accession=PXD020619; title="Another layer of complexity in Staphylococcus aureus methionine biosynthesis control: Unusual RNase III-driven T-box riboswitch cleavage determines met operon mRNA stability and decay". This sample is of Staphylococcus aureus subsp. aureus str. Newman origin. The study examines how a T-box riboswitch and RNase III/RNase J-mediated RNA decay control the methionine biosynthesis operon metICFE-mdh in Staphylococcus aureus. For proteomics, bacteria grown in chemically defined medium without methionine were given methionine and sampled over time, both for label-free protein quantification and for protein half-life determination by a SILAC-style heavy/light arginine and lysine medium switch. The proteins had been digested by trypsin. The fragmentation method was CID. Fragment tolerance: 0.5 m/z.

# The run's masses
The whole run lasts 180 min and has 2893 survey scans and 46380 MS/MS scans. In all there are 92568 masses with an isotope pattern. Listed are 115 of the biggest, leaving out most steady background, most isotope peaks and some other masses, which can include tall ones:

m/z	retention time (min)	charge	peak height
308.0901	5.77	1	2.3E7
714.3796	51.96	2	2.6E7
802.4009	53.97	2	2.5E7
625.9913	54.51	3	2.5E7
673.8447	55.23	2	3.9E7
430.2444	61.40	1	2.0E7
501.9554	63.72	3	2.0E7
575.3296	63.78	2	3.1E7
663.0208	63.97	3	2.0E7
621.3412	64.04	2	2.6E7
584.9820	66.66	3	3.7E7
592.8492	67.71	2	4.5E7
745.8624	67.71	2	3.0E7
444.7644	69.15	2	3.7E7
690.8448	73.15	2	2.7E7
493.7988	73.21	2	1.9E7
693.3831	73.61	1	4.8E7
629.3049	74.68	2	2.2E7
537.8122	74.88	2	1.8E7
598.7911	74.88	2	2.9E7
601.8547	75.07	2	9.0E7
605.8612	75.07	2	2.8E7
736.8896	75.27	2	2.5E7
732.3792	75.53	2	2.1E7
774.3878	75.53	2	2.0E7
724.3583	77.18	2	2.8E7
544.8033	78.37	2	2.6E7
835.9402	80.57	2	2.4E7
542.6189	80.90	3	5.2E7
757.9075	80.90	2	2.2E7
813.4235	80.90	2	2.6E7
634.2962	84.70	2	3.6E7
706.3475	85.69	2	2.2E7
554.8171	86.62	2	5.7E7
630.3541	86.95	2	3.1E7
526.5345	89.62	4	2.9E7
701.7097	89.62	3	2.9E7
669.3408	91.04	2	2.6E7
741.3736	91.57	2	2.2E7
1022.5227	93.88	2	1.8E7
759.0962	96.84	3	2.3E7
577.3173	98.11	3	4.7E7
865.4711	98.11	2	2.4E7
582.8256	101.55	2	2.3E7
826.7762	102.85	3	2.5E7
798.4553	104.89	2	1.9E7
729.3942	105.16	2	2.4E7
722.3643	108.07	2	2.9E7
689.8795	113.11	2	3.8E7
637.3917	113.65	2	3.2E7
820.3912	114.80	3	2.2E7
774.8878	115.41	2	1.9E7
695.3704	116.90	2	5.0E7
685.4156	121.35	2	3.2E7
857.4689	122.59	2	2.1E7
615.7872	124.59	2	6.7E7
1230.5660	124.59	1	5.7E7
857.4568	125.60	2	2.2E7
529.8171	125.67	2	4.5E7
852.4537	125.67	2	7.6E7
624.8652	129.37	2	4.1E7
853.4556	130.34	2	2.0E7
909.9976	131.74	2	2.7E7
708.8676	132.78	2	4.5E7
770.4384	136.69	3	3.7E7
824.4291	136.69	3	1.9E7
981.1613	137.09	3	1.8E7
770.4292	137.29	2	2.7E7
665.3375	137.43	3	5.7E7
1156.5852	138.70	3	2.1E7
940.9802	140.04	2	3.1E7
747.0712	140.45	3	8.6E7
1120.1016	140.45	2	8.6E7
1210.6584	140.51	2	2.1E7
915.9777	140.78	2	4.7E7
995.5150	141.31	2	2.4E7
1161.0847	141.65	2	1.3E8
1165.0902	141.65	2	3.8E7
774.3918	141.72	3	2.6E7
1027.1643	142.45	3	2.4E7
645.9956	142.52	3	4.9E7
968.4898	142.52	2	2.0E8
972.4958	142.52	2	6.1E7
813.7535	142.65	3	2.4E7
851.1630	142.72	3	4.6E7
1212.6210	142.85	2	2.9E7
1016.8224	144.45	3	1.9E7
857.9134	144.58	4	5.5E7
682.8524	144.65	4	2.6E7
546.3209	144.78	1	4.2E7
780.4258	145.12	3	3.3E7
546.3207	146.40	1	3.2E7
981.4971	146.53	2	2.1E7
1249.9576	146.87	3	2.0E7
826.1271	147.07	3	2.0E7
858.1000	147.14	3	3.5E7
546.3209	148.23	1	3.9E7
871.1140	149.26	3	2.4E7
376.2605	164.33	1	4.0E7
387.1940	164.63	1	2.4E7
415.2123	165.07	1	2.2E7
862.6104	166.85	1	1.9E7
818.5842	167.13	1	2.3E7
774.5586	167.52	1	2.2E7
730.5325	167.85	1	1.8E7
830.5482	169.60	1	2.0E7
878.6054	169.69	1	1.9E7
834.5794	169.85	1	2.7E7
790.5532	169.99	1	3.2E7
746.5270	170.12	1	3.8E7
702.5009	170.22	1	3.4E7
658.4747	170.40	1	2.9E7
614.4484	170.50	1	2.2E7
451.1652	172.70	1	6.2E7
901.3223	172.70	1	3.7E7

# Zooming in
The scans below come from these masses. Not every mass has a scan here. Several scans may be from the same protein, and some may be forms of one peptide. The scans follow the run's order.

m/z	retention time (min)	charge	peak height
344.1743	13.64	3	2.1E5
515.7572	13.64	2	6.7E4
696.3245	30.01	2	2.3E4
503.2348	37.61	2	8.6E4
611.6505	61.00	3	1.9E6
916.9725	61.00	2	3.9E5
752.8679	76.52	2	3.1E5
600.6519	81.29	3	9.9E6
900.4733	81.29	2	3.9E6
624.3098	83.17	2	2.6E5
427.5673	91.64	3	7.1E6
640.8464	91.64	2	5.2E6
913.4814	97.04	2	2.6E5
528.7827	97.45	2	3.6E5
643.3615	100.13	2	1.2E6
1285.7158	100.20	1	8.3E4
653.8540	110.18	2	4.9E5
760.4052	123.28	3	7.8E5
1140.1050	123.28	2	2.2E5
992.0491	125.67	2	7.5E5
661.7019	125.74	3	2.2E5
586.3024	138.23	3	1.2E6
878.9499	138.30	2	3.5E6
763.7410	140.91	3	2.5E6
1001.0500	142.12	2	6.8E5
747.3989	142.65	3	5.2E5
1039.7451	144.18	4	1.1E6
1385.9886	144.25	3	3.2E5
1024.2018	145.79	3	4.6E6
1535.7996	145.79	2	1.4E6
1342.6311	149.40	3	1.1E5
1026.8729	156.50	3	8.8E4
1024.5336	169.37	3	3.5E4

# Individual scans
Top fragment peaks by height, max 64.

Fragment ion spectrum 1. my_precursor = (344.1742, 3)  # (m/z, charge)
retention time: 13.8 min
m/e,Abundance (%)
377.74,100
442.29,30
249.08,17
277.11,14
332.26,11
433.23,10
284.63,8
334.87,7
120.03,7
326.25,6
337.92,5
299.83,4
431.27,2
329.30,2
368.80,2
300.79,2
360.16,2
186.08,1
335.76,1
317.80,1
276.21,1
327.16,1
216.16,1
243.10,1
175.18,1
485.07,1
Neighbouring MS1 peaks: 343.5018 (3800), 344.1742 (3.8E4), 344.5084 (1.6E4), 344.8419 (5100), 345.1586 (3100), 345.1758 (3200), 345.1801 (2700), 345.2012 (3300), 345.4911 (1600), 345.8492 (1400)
Rank 1: FEGEHGAKR (0.99)
Labelled peaks: y5++ at 284.63, y7++ at 377.74, y8++ at 442.29, b2+ at 277.11, y8-H2O++ at 433.23, a2+ at 249.08

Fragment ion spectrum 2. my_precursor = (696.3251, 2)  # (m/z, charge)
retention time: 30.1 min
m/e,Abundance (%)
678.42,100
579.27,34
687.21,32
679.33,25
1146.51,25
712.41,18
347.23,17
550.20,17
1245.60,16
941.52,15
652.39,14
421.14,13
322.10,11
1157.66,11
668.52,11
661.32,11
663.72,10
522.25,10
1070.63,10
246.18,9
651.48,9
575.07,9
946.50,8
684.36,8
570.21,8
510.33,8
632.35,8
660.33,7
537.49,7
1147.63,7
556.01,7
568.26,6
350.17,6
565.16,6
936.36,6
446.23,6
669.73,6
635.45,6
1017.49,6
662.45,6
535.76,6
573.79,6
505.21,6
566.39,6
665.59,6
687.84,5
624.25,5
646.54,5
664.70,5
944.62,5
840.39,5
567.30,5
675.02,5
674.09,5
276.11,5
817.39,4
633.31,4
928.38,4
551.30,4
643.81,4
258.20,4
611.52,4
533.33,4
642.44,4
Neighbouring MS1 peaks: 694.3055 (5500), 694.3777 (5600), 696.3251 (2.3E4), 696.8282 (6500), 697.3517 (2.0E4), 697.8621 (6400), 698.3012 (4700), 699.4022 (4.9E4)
Rank 1: SFSETQHEAEVK (0.99)
Labelled peaks: y2+ at 246.18, y4+ at 446.23, y5+ at 575.07, y6+ at 712.41, y7+ at 840.39, y7++ at 421.14, y8+ at 941.52, y9+ at 1070.63, y9++ at 535.76, y10+ at 1157.66, y10++ at 579.27, b3+ at 322.10, b7+ at 817.39, b8+ at 946.50, b9+ at 1017.49, b10+ at 1146.51, b11+ at 1245.60, b8-H2O+ at 928.38, a6+ at 652.39, p-H2O++ at 687.21, b10+ isotope at 1147.63

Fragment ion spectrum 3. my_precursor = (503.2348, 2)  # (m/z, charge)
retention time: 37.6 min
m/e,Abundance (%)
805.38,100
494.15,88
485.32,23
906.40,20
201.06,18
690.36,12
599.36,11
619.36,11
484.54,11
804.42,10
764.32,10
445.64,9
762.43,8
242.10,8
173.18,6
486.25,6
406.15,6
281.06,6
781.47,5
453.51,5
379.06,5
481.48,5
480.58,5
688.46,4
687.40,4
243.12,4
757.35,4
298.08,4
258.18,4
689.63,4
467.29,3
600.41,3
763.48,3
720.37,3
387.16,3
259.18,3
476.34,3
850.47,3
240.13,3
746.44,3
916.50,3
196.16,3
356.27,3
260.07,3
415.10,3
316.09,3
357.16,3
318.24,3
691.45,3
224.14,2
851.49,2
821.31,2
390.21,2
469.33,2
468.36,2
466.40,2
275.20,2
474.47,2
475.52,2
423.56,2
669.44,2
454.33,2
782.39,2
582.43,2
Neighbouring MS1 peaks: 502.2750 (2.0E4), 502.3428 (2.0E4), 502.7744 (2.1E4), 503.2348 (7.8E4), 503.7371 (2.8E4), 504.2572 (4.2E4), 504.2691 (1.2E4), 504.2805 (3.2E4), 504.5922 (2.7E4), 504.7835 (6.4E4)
Rank 1: VTDADFDSK(+8) (0.99)
Labelled peaks: y2+ at 242.10, y3+ at 357.16, y5+ at 619.36, y6+ at 690.36, y7+ at 805.38, y8+ at 906.40, b2+ at 201.06, b3+ at 316.09, b4+ at 387.16, b7+ at 764.32, y2-H2O+ at 224.14, b3-H2O+ at 298.08, a2+ at 173.18, p-H2O++ at 494.15, y6+ isotope at 691.45

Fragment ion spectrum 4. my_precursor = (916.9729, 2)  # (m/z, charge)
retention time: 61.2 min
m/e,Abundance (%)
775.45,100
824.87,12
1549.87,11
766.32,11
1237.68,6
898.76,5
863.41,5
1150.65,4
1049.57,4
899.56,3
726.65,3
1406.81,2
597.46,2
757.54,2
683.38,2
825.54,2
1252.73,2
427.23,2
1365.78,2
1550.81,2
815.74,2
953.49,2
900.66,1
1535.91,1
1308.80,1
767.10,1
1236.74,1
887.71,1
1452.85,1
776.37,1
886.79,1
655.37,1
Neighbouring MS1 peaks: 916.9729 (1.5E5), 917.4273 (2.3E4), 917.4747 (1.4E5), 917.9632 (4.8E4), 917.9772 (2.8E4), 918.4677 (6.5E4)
Rank 1: ALVPSGASTGEHEAVELR(+10) (0.99)
Labelled peaks: y5+ at 597.46, y6+ at 726.65, y7+ at 863.41, y9+ at 1049.57, y10+ at 1150.65, y11+ at 1237.68, y15+ at 1549.87, y15++ at 775.45, b13+ at 1236.74, b15+ at 1406.81, b16+ at 1535.91, y15-H2O++ or b9-H2O+ at 766.32, y16++ or b17++ at 824.87, y15+ isotope at 1550.81

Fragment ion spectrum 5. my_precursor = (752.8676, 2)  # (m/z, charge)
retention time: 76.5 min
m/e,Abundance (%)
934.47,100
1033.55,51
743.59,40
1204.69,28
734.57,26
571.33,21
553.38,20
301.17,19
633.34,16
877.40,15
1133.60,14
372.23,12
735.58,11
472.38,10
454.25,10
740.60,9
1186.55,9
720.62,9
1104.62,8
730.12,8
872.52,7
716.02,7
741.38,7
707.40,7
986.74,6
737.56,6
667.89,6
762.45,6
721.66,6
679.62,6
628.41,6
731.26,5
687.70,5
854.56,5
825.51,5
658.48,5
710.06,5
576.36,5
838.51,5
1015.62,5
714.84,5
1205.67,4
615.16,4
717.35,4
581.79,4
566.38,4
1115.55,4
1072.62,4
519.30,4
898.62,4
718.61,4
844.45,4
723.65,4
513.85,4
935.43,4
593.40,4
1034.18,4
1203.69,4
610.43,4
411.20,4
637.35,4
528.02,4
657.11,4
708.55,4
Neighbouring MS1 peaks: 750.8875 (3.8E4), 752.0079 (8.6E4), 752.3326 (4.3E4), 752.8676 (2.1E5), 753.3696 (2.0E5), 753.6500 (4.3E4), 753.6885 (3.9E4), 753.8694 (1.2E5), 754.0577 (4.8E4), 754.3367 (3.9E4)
Rank 1: not identified

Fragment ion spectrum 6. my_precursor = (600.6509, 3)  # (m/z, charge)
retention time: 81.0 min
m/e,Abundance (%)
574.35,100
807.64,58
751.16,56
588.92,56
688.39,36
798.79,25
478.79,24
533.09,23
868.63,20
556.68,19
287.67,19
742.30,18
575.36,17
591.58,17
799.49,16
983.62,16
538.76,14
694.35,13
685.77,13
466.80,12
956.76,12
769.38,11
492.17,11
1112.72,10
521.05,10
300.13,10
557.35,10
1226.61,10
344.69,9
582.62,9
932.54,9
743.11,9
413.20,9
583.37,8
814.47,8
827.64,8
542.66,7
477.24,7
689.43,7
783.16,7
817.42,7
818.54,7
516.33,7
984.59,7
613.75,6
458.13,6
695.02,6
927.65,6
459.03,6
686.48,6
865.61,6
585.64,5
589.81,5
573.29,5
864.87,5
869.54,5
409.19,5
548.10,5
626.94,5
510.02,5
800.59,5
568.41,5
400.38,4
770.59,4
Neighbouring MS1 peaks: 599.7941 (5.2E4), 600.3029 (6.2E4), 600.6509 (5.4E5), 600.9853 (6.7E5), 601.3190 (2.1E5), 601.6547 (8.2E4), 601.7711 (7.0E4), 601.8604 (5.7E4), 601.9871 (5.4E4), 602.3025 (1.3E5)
Rank 1: ADILKLDVDENPSTAAK (0.99)
Labelled peaks: y5+ at 477.24, y6+ at 574.35, y6++ at 287.67, y7+ at 688.39, y7++ at 344.69, y8+ at 817.42, y8++ at 409.19, y9+ at 932.54, y9++ at 466.80, y10++ at 516.33, y13++ at 694.35, y14++ at 751.16, y15++ at 807.64, y15+++ at 538.76, y16++ at 864.87, b3+ at 300.13, b4+ at 413.20, b7+ at 769.38, b8+ at 868.63, b9+ at 983.62, b9++ at 492.17, b10+ at 1112.72, b10++ at 556.68, b11+ at 1226.61, b16++ at 827.64, y8-H2O++ at 400.38, y6+ isotope at 575.36, y7+ isotope at 689.43, b8+ isotope at 869.54, b9+ isotope at 984.59

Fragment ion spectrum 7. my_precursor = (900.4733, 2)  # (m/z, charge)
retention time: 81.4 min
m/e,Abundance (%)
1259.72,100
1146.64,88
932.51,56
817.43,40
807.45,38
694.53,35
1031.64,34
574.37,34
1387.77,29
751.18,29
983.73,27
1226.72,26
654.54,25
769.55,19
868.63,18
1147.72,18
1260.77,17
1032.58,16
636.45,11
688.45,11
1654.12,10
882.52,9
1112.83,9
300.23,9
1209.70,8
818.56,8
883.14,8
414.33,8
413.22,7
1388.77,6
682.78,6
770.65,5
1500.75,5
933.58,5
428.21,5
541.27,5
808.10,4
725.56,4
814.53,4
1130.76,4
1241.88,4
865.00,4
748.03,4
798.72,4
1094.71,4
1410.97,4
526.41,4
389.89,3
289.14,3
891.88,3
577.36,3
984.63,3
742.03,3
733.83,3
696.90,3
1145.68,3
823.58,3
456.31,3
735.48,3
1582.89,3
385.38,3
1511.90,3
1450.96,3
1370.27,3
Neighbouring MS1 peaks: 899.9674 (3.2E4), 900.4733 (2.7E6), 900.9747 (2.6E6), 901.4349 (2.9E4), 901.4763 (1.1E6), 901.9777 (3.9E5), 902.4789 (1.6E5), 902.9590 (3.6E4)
The same neutral mass as scan 6, at another charge and at about the same time. The peaks in common include scan 6's y6+, y7+, y8+, y9+, y13++, y14++, y15++ and y16++.
Rank 1: ADILKLDVDENPSTAAK (0.99)
Labelled peaks: y6+ at 574.37, y7+ at 688.45, y8+ at 817.43, y9+ at 932.51, y10+ at 1031.64, y11+ at 1146.64, y12+ at 1259.72, y13+ at 1387.77, y13++ at 694.53, y14+ at 1500.75, y14++ at 751.18, y15++ at 807.45, y16++ at 865.00, b3+ at 300.23, b4+ at 413.22, b6+ at 654.54, b7+ at 769.55, b8+ at 868.63, b9+ at 983.73, b10+ at 1112.83, b11+ at 1226.72, b14+ at 1511.90, b15+ at 1582.89, b16+ at 1654.12, y14-H2O++ at 742.03, b6-H2O+ at 636.45, b10-H2O+ at 1094.71, b11-NH3+ at 1209.70, a4+ at 385.38, b7+ isotope at 770.65, y8+ isotope at 818.56, y9+ isotope at 933.58, b9+ isotope at 984.63, y10+ isotope at 1032.58, y11+ isotope at 1147.72, y12+ isotope at 1260.77, y13+ isotope at 1388.77

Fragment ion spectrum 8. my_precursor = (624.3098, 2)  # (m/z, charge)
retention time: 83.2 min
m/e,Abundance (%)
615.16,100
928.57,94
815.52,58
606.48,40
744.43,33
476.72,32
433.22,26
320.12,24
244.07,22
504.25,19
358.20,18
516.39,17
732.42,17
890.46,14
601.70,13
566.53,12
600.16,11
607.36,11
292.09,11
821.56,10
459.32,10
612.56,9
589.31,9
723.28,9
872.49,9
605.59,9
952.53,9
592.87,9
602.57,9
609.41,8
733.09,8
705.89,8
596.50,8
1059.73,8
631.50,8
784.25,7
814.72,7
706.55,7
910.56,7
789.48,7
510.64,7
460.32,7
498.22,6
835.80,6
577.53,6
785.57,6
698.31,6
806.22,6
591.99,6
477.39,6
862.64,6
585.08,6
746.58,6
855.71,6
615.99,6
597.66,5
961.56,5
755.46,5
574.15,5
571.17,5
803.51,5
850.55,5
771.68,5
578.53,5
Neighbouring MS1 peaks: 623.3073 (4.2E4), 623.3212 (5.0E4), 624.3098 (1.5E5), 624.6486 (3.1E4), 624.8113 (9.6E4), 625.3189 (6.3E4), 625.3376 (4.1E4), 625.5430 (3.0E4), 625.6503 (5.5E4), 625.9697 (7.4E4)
Rank 1: (cam)-MMIALDGTPNK (0.85)
Labelled peaks: y3+ at 358.20, y4+ at 459.32, y5+ at 516.39, y6+ at 631.50, y7+ at 744.43, y8+ at 815.52, y9+ at 928.57, y10+ at 1059.73, b2+ at 320.12, b3+ at 433.22, b4+ at 504.25, b6+ at 732.42, b7+ at 789.48, b8+ at 890.46, y2-NH3+ at 244.07, y5-H2O+ at 498.22, y9-H2O+ at 910.56, b8-H2O+ at 872.49, a2+ at 292.09, p-H2O++ at 615.16

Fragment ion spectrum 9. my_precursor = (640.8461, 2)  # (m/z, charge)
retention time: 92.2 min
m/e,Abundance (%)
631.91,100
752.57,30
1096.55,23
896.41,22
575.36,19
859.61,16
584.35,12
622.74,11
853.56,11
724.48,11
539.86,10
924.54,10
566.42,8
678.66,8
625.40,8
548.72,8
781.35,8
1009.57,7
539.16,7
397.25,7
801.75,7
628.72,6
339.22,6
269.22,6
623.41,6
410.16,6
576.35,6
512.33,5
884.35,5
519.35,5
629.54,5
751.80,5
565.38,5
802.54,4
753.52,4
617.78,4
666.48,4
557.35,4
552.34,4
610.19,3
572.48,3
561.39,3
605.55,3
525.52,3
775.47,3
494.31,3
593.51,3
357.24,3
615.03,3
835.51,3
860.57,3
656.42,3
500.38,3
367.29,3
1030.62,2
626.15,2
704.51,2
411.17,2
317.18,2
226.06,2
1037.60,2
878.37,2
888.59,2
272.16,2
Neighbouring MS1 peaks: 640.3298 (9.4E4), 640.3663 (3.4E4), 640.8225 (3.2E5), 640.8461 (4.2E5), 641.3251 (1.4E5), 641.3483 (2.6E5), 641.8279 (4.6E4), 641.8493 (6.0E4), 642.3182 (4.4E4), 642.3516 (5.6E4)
Rank 1: ENLAEVLDKHL (0.99)
Labelled peaks: y2+ at 269.22, y3+ at 397.25, y4+ at 512.33, y5+ at 625.40, y6+ at 724.48, y7+ at 853.56, y8+ at 924.54, y9+ at 1037.60, y9++ at 519.35, b3+ at 357.24, b5+ at 557.35, b6+ at 656.42, b10++ at 575.36, y4-H2O+ at 494.31, y7-H2O+ at 835.51, b2-H2O+ at 226.06, b3-H2O+ at 339.22, b4-H2O+ at 410.16, p-H2O++ at 631.91

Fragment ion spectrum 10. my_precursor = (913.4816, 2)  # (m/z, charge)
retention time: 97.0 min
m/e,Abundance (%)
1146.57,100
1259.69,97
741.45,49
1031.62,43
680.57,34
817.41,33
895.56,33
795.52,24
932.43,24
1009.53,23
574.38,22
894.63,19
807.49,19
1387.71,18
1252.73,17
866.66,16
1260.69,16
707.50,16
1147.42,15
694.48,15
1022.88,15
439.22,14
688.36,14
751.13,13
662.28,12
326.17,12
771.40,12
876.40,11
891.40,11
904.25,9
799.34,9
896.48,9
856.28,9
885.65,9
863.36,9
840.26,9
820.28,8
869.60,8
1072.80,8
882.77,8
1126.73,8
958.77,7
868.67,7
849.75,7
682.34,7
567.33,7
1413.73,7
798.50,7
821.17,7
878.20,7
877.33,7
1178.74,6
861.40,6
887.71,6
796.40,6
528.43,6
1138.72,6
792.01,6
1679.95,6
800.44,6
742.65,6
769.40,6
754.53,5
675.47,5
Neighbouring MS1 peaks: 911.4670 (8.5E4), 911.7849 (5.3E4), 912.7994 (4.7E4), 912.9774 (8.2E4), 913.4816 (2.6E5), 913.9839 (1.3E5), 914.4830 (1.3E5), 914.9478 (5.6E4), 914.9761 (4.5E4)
Relative to scan 7, the neutral mass is about 26.02 Da heavier. The peaks in common include scan 7's y9+, y10+, y11+, y12+, y13+, y13++, y14++ and y15++. Shifted by that mass: scan 7's b3+ to 326.17, b4+ to 439.22, b6+ to 680.57, b7+ to 795.52, b8+ to 894.63.
Rank 1: (+26)-ADILKLDVDENPSTAAK (0.75)
Labelled peaks: y6+ at 574.38, y7+ at 688.36, y8+ at 817.41, y9+ at 932.43, y10+ at 1031.62, y11+ at 1146.57, y12+ at 1259.69, y13+ at 1387.71, y13++ at 694.48, y14++ at 751.13, y15++ at 807.49, b3+ at 326.17, b4+ at 439.22, b5+ at 567.33, b6+ at 680.57, b7+ at 795.52, b8+ at 894.63, b9+ at 1009.53, b10+ at 1138.72, b11+ at 1252.73, b12++ at 675.47, b14++ at 769.40, b16+ at 1679.95, y15-H2O++ at 798.50, b7+ isotope at 796.40, y11+ isotope at 1147.42, y12+ isotope at 1260.69

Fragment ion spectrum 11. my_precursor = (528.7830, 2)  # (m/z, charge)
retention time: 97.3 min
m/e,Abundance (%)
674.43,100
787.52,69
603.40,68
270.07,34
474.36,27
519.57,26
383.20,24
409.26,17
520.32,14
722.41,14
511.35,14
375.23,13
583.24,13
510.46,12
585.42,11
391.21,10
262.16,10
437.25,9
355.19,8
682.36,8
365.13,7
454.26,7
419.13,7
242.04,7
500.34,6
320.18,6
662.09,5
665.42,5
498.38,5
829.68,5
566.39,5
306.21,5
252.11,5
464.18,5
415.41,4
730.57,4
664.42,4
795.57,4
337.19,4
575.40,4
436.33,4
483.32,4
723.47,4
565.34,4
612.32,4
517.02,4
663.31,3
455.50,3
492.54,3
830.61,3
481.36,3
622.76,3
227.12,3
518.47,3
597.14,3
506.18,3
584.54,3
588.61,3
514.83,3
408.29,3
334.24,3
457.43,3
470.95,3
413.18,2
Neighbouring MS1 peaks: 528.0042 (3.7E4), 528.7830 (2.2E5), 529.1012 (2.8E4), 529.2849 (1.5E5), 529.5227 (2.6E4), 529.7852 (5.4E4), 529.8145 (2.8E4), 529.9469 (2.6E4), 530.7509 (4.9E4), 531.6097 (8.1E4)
Rank 1: (+26)-ENLAEVLDK (0.70)
Labelled peaks: y2+ at 262.16, y3+ at 375.23, y4+ at 474.36, y5+ at 603.40, y6+ at 674.43, y7+ at 787.52, b2+ at 270.07, b3+ at 383.20, b4+ at 454.26, b5+ at 583.24, b6+ at 682.36, b7+ at 795.57, y5-H2O+ at 585.42, b2-H2O+ at 252.11, b3-H2O+ at 365.13, b4-H2O+ at 436.33, b4-NH3+ at 437.25, b5-H2O+ at 565.34, b6-H2O+ at 664.42, b6-NH3+ at 665.42, a2+ at 242.04, a3+ at 355.19, p-H2O++ at 519.57

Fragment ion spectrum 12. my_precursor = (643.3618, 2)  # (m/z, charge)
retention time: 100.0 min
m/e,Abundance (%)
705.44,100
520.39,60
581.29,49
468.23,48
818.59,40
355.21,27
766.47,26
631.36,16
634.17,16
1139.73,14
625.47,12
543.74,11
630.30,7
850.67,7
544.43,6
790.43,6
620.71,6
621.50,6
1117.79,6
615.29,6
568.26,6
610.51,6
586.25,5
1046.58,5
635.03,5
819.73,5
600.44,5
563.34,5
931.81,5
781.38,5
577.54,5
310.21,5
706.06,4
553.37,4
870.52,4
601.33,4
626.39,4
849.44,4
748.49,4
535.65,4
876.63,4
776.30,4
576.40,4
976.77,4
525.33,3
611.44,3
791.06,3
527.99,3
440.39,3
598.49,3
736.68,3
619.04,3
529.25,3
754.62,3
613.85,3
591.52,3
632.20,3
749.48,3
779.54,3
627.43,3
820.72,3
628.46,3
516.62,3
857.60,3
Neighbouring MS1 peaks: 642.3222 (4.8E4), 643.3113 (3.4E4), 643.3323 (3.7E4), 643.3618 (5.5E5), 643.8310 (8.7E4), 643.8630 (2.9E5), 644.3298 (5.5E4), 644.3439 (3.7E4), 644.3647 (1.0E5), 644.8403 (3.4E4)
Rank 1: (+26)-AAADLLGQPLYK (0.90)
Labelled peaks: y2+ at 310.21, y4+ at 520.39, y6+ at 705.44, y7+ at 818.59, y9+ at 1046.58, y10+ at 1117.79, b4+ at 355.21, b5+ at 468.23, b6+ at 581.29, b8+ at 766.47, b10+ at 976.77, b11+ at 1139.73, y5-NH3+ at 631.36, b6-H2O+ at 563.34, b8-H2O+ at 748.49, a5+ at 440.39, p-H2O++ at 634.17, y5-NH3+ isotope at 632.20, y7+ isotope at 819.73

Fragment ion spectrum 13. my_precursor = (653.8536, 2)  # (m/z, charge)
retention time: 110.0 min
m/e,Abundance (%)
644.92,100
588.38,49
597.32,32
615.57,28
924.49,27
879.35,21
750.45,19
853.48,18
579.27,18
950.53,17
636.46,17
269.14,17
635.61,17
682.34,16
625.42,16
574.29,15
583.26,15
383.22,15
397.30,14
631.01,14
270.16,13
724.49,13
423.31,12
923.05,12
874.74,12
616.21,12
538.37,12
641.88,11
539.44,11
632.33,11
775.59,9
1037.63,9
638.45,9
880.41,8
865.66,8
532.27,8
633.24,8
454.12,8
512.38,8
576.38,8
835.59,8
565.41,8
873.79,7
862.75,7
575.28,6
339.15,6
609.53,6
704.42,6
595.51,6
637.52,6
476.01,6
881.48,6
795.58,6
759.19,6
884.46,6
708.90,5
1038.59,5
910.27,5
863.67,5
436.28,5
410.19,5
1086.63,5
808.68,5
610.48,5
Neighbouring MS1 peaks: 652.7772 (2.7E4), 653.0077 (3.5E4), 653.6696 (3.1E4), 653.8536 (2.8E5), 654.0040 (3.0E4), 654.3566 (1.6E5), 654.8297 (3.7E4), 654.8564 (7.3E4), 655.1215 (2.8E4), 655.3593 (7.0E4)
Compared with scan 9, this peptide measures about 26.02 Da heavier. The peaks in common include that scan's y2+, y3+, y4+, y5+, y6+, y7+, y8+ and y9+. Moved by the same mass, divided by the ion's charge: scan 9's b3+ to 383.22, b5+ to 583.26, b6+ to 682.34, b10++ to 588.38.
Rank 1: (+26)-ENLAEVLDKHL (0.90)
Labelled peaks: y2+ at 269.14, y3+ at 397.30, y4+ at 512.38, y5+ at 625.42, y6+ at 724.49, y7+ at 853.48, y8+ at 924.49, y9+ at 1037.63, y10++ at 576.38, b2+ at 270.16, b3+ at 383.22, b5+ at 583.26, b6+ at 682.34, b7+ at 795.58, b9+ at 1038.59, b10++ at 588.38, y7-H2O+ at 835.59, b4-H2O+ at 436.28, b5-H2O+ at 565.41, p-H2O++ at 644.92

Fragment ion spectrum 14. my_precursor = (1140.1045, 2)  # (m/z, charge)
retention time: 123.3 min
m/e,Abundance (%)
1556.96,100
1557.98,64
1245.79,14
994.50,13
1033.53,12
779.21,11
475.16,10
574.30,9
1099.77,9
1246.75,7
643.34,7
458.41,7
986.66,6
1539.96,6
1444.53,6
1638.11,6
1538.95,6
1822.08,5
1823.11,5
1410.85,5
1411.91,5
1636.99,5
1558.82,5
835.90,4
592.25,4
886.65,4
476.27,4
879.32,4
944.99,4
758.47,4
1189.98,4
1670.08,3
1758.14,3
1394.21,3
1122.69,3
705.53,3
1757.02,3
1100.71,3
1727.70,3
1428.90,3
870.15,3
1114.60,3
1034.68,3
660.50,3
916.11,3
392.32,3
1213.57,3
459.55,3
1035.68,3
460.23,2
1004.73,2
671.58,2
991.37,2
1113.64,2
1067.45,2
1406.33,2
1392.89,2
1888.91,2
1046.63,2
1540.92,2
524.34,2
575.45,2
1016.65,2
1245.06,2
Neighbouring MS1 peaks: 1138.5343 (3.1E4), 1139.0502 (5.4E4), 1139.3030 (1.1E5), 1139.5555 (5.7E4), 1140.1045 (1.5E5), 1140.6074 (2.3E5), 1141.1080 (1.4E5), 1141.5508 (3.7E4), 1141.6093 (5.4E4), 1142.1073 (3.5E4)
Rank 1: YEVMSIPTLIVFKDGQPVDK (0.99)
Labelled peaks: y4+ at 458.41, y6+ at 643.34, y7+ at 758.47, y8+ at 886.65, y9+ at 1033.53, y11+ at 1245.79, y14+ at 1556.96, y14++ at 779.21, y15+ at 1670.08, y16+ at 1757.02, y18++ at 994.50, b3+ at 392.32, b11+ at 1246.75, b14+ at 1636.99, b16+ at 1822.08, y10-H2O+ at 1114.60, y14-H2O+ at 1538.95, y14-NH3+ at 1539.96, b5-H2O+ at 592.25, b6-H2O+ at 705.53, y4+ isotope at 459.55, y14-NH3+ isotope at 1540.92, y14+ isotope at 1557.98, b14+ isotope at 1638.11, y16+ isotope at 1758.14, b16+ isotope at 1823.11

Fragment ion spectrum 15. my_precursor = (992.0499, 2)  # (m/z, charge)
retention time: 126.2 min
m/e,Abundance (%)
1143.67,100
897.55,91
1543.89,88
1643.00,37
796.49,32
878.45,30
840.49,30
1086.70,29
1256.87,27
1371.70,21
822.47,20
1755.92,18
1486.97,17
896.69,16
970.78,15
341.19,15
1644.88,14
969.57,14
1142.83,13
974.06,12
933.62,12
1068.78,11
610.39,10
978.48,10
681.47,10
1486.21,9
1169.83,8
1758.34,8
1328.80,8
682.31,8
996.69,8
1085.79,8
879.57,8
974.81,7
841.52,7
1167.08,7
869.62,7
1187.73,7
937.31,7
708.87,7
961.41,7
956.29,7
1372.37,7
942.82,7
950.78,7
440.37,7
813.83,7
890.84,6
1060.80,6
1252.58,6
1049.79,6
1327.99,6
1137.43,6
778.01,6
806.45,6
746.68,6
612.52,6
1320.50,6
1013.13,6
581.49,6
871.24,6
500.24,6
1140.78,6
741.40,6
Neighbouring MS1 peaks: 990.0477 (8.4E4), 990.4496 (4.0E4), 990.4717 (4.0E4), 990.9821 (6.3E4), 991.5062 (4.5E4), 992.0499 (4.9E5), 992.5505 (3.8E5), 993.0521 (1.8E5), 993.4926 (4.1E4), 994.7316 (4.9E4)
Rank 1: VQLVGDDLFVTNTEILAK(+8) (0.99)
Labelled peaks: y5+ at 581.49, y7+ at 796.49, y8+ at 897.55, y9+ at 996.69, y10+ at 1143.67, y11+ at 1256.87, y12+ at 1371.70, y13+ at 1486.97, y14+ at 1543.89, y15+ at 1643.00, y16+ at 1755.92, y16++ at 878.45, y17++ at 942.82, b3+ at 341.19, b4+ at 440.37, b6+ at 612.52, b8+ at 840.49, b10+ at 1086.70, b11+ at 1187.73, b15+ at 1644.88, y9-H2O+ at 978.48, y16-H2O++ at 869.62, y17-H2O++ at 933.62, b8-H2O+ at 822.47, b9-H2O+ at 969.57, b10-H2O+ at 1068.78, b11-H2O+ at 1169.83, b8+ isotope at 841.52

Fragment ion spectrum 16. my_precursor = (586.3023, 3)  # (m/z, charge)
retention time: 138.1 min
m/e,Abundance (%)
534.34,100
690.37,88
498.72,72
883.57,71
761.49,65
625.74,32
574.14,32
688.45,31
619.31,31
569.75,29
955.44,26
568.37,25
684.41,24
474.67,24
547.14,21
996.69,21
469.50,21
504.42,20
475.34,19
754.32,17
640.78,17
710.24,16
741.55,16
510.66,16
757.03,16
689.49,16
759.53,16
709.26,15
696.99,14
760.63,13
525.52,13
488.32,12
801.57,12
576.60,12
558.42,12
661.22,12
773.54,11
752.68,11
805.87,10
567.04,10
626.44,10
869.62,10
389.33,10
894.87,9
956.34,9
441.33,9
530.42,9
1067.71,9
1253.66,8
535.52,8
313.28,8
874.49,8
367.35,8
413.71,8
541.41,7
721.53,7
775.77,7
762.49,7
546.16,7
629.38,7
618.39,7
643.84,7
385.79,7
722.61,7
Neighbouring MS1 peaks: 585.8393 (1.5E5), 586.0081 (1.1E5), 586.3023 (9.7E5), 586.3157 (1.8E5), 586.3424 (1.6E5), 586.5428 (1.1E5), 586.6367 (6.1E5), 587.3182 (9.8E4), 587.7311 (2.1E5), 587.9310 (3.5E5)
Rank 1: MIAPVLEELAADYEGK(+8) (0.99)
Labelled peaks: y4+ at 504.42, y5+ at 619.31, y6+ at 690.37, y7+ at 761.49, y8+ at 874.49, y10++ at 567.04, y13++ at 721.53, y14++ at 757.03, b6+ at 625.74, b6++ at 313.28, b8+ at 883.57, b9+ at 996.69, b9++ at 498.72, b10+ at 1067.71, b10++ at 534.34, b12+ at 1253.66, b13++ at 709.26, b14++ at 773.54, b10-H2O++ at 525.52, b12-H2O++ at 618.39, y7+ isotope at 762.49

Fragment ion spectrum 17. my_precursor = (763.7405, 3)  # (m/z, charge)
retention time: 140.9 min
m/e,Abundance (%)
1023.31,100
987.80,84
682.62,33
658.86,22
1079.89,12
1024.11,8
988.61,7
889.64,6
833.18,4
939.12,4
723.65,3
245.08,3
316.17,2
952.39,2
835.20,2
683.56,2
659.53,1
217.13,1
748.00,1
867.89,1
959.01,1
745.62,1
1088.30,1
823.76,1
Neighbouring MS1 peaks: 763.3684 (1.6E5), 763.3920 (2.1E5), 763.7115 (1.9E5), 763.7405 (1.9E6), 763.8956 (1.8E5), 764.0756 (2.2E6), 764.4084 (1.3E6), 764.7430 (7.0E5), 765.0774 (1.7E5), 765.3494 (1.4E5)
Against scan 16, the neutral mass is about 532.31 Da heavier. Shifted by that mass, divided by the ion's charge: scan 16's y10++ to 833.18 (y15++ here), y13++ to 987.80 (y18++ here), y14++ to 1023.31 (y19++ here).
Rank 1: MIAPVLEELAADYEGKADILK (0.90)
Labelled peaks: y15++ at 833.18, y16++ at 889.64, y17++ at 939.12, y18++ at 987.80, y18+++ at 658.86, y19++ at 1023.31, y19+++ at 682.62, y20++ at 1079.89, b2+ at 245.08, b3+ at 316.17

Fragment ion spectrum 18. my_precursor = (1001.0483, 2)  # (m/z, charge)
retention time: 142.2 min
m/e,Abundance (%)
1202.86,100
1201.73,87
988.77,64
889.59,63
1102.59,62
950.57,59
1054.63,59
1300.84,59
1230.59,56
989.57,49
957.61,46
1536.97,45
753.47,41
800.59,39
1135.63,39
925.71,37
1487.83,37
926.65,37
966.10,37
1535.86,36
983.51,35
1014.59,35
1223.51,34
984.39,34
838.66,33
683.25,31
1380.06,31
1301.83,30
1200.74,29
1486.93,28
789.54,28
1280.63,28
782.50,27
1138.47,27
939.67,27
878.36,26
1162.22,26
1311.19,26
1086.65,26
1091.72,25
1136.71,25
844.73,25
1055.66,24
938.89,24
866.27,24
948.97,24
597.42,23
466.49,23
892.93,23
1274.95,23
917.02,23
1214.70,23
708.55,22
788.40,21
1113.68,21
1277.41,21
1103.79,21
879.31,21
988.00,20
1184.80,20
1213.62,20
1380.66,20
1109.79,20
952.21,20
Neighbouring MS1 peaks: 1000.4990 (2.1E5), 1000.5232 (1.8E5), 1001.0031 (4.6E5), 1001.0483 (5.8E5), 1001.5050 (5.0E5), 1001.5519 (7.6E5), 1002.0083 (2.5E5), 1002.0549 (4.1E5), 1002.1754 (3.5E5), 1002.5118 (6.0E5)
Rank 1: (+26)-VQLVGDDLFVTNTEILAK (0.35)
Labelled peaks: y7+ at 788.40, y8+ at 889.59, y9+ at 988.77, y10+ at 1135.63, y14+ at 1535.86, b4+ at 466.49, b7+ at 753.47, b11+ at 1213.62, y9+ isotope at 989.57, y10+ isotope at 1136.71

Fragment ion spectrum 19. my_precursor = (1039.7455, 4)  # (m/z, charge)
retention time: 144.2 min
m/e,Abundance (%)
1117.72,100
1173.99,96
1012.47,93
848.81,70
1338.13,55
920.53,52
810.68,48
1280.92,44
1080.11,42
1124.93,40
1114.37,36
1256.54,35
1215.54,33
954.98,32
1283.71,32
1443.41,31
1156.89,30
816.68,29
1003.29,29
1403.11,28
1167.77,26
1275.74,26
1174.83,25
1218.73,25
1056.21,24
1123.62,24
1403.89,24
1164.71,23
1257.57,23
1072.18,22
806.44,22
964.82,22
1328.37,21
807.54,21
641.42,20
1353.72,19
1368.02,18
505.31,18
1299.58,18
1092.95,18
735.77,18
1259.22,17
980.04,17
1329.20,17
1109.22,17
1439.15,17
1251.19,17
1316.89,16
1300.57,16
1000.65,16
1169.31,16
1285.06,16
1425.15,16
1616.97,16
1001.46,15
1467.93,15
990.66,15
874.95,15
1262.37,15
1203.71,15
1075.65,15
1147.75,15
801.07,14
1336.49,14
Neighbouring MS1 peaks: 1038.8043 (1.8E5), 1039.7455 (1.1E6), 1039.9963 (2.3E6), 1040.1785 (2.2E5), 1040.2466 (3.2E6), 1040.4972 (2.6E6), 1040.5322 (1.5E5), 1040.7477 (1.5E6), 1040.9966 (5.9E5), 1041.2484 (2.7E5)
Rank 1: RTAAEQVDYLEQLVDKYPIITIEDGMDENDWDGWK (0.90)
Labelled peaks: y4+ at 505.31, y6+ at 806.44, y7+ at 920.53, b10+ at 1147.75, b14+ at 1616.97, b17++ at 1012.47, b20++ at 1173.99, b21+++ at 816.68, b22++ at 1280.92, b24++ at 1403.11, b32+++ at 1256.54, b20-H2O++ or y9+ at 1164.71

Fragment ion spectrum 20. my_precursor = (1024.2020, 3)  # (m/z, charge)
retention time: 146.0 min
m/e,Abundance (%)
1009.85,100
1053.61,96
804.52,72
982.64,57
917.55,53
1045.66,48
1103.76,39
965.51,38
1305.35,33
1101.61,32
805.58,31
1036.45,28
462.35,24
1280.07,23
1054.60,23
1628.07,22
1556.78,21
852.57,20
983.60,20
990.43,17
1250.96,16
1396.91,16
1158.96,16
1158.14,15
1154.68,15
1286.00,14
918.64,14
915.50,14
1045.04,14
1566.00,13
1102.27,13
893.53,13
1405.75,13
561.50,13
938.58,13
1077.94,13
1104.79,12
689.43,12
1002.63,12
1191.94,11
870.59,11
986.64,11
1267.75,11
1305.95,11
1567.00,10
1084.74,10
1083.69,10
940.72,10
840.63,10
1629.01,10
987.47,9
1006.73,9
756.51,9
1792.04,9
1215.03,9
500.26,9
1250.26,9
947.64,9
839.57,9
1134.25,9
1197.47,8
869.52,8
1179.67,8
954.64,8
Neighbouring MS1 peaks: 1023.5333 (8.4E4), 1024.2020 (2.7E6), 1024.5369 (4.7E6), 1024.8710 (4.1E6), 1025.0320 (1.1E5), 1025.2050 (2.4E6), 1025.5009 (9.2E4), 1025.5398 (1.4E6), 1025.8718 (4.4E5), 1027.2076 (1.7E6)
Rank 1: AVENVNEIIAPEIIEGEFSVLDQVSIDK (0.99)
Labelled peaks: y4+ at 462.35, y5+ at 561.50, y6+ at 689.43, y7+ at 804.52, y8+ at 917.55, y10+ at 1103.76, y14+ at 1566.00, y16+ at 1792.04, y18++ at 1009.85, y19++ at 1045.04, y20++ at 1101.61, y21++ at 1158.14, y23++ at 1280.07, b7+ at 756.51, b8+ at 869.52, b9+ at 982.64, b10+ at 1053.61, b20++ at 1077.94, b21++ at 1134.25, b22++ at 1191.94, b24++ at 1305.35, b8-NH3+ at 852.57, b9-NH3+ at 965.51, a9+ at 954.64, y7+ isotope at 805.58, y8+ isotope at 918.64, b9+ isotope at 983.60, b10+ isotope at 1054.60, y10+ isotope at 1104.79, y14+ isotope at 1567.00

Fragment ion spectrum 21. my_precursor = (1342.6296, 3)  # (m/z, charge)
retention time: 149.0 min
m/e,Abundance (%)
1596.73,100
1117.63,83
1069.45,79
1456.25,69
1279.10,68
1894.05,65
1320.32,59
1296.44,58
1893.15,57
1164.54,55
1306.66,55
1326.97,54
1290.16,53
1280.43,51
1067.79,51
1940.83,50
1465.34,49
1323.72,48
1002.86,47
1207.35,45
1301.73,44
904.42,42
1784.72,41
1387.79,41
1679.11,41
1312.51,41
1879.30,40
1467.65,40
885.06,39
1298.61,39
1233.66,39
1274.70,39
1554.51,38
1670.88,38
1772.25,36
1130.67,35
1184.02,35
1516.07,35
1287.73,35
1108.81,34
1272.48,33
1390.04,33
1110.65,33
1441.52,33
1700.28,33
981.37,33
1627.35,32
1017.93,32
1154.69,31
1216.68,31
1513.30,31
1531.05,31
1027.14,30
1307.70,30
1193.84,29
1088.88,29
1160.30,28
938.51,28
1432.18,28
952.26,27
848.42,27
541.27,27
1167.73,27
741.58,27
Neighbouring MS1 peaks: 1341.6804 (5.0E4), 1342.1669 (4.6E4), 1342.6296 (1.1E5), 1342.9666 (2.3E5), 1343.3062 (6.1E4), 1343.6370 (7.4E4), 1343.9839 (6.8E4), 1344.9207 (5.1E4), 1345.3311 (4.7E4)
Rank 1: (+26)-TAAEQVDYLEQLVDKYPIITIEDGMDENDWDGWK (0.35)
Labelled peaks: y9+ at 1164.54, y12+ at 1467.65, y13+ at 1596.73, y18++ at 1067.79, y22++ at 1320.32, y31++ at 1879.30, b7+ at 741.58, b8+ at 904.42, b11+ at 1274.70, b12+ at 1387.79, b16+ at 1893.15, b19++ at 1108.81, b22++ at 1280.43, b16+ isotope at 1894.05

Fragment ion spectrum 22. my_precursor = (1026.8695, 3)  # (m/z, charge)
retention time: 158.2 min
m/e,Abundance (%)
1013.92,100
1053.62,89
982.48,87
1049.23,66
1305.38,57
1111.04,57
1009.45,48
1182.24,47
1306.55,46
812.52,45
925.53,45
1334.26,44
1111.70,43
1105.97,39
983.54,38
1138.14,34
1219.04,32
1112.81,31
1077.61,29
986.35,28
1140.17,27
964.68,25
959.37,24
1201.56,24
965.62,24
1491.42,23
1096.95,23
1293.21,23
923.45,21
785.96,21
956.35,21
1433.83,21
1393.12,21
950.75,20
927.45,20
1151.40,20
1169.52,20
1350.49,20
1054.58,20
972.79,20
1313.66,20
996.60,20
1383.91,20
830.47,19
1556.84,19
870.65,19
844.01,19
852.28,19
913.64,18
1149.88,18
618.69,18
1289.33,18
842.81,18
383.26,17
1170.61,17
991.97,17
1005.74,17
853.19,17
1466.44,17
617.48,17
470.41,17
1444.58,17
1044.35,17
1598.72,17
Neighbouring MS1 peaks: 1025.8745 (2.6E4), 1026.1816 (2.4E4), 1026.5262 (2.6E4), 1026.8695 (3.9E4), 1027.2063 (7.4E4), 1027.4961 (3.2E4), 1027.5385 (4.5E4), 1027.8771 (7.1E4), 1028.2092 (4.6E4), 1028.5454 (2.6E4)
Against scan 20, the neutral mass is about 8.00 Da heavier. The peaks in common include scan 20's b9+, b10+, b20++ and b24++. Moved by the same mass, divided by the ion's charge: scan 20's y4+ to 470.41, y7+ to 812.52, y8+ to 925.53, y10+ to 1111.70, y18++ to 1013.92.
Rank 1: AVENVNEIIAPEIIEGEFSVLDQVSIDK(+8) (0.90)
Labelled peaks: y3+ at 383.26, y4+ at 470.41, y7+ at 812.52, y8+ at 925.53, y10+ at 1111.70, y15++ at 844.01, y18++ at 1013.92, y19++ at 1049.23, y20++ at 1105.97, b9+ at 982.48, b10+ at 1053.62, b20++ at 1077.61, b24++ at 1305.38, y14-NH3+ at 1556.84, b9+ isotope at 983.54, b10+ isotope at 1054.58, y10+ isotope at 1112.81

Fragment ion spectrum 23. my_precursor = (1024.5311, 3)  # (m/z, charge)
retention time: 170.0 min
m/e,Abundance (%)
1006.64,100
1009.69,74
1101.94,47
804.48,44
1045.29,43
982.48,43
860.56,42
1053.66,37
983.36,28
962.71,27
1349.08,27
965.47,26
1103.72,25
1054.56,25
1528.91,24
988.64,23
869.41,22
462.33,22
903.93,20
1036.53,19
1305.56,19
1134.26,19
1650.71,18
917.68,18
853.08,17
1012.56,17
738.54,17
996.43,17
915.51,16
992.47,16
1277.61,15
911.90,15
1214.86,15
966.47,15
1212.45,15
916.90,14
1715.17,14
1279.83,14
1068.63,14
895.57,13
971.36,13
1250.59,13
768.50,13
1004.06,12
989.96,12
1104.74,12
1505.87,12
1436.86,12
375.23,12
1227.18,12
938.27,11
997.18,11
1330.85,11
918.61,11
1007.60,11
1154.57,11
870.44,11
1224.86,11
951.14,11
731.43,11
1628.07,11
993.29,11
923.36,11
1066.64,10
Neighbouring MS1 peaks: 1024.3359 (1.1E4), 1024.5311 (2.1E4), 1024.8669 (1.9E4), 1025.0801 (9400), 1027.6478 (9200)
Rank 1: AVENVNEIIAPEIIEGEFSVLDQVSIDK as its M+1 isotope (0.55); or AVEN(deam)VNEIIAPEIIEGEFSVLDQVSIDK (0.15); or AVENVN(deam)EIIAPEIIEGEFSVLDQVSIDK (0.10)
Labelled peaks, taking the likeliest candidate: y3+ at 375.23, y4+ at 462.33, y7+ at 804.48, y8+ at 917.68, y10+ at 1103.72, y11+ at 1250.59, y13+ at 1436.86, y18++ at 1009.69, y19++ at 1045.29, y20++ at 1101.94, b8+ at 869.41, b9+ at 982.48, b10+ at 1053.66, b14+ at 1505.87, b21++ at 1134.26, b24++ at 1305.56, b25++ at 1349.08, b9-NH3+ at 965.47, b20-H2O++ at 1068.63, y23++ or b12+ at 1279.83, b8+ isotope at 870.44, y8+ isotope at 918.61, b9-NH3+ isotope at 966.47, b9+ isotope at 983.36, b10+ isotope at 1054.56, y10+ isotope at 1104.74

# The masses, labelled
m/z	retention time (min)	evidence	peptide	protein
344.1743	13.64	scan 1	FEGEHGAKR	eno
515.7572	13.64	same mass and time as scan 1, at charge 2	FEGEHGAKR	eno
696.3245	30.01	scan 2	SFSETQHEAEVK	Uncharacterized protein (A0A0H3K8G8)
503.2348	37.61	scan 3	VTDADFDSK(+8)	trxA
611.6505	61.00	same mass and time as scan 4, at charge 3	ALVPSGASTGEHEAVELR(+10)	eno
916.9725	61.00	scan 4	ALVPSGASTGEHEAVELR(+10)	eno
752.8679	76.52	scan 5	no label	-
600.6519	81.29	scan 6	ADILKLDVDENPSTAAK	trxA
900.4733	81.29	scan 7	ADILKLDVDENPSTAAK	trxA
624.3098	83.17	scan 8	(cam)-MMIALDGTPNK	eno
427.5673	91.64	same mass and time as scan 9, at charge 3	ENLAEVLDKHL	trxA
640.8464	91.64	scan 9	ENLAEVLDKHL	trxA
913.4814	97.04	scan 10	(+26)-ADILKLDVDENPSTAAK (uncertain)	trxA, if the peptide is right
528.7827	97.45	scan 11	(+26)-ENLAEVLDK (uncertain)	trxA, if the peptide is right
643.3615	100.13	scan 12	(+26)-AAADLLGQPLYK	eno
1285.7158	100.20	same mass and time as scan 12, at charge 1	(+26)-AAADLLGQPLYK	eno
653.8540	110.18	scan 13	(+26)-ENLAEVLDKHL	trxA
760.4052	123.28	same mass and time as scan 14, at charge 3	YEVMSIPTLIVFKDGQPVDK	trxA
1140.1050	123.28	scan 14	YEVMSIPTLIVFKDGQPVDK	trxA
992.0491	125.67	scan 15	VQLVGDDLFVTNTEILAK(+8)	eno
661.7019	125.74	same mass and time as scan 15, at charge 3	VQLVGDDLFVTNTEILAK(+8)	eno
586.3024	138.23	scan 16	MIAPVLEELAADYEGK(+8)	trxA
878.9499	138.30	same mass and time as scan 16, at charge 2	MIAPVLEELAADYEGK(+8)	trxA
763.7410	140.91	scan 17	MIAPVLEELAADYEGKADILK	trxA
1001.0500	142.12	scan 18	(+26)-VQLVGDDLFVTNTEILAK (only a guess)	eno, if the peptide is right
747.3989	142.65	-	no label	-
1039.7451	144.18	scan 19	RTAAEQVDYLEQLVDKYPIITIEDGMDENDWDGWK	eno
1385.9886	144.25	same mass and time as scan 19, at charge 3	RTAAEQVDYLEQLVDKYPIITIEDGMDENDWDGWK	eno
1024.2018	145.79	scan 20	AVENVNEIIAPEIIEGEFSVLDQVSIDK	eno
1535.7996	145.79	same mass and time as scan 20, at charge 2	AVENVNEIIAPEIIEGEFSVLDQVSIDK	eno
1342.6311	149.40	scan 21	(+26)-TAAEQVDYLEQLVDKYPIITIEDGMDENDWDGWK (only a guess)	eno, if the peptide is right
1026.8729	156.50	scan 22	AVENVNEIIAPEIIEGEFSVLDQVSIDK(+8)	eno
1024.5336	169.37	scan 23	AVENVNEIIAPEIIEGEFSVLDQVSIDK as its M+1 isotope (uncertain)	eno, if the peptide is right

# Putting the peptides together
- Scans 1, 4, 8, 12, 15, 19, 20 and 22: 7 peptides of Enolase (eno, A6QF85). These scans cover residues 35-52, 67-105, 123-134, 261-303 and 313-330 of its 434 residues. Scans 18, 21 and 23 may belong here too.
- Scans 3, 6, 7, 9, 13, 14, 16 and 17: 6 peptides of Thioredoxin (trxA, P0A0K6). These scans cover residues 6-14, 34-86 and 94-104 of its 104 residues. Scans 10 and 11 may belong here too.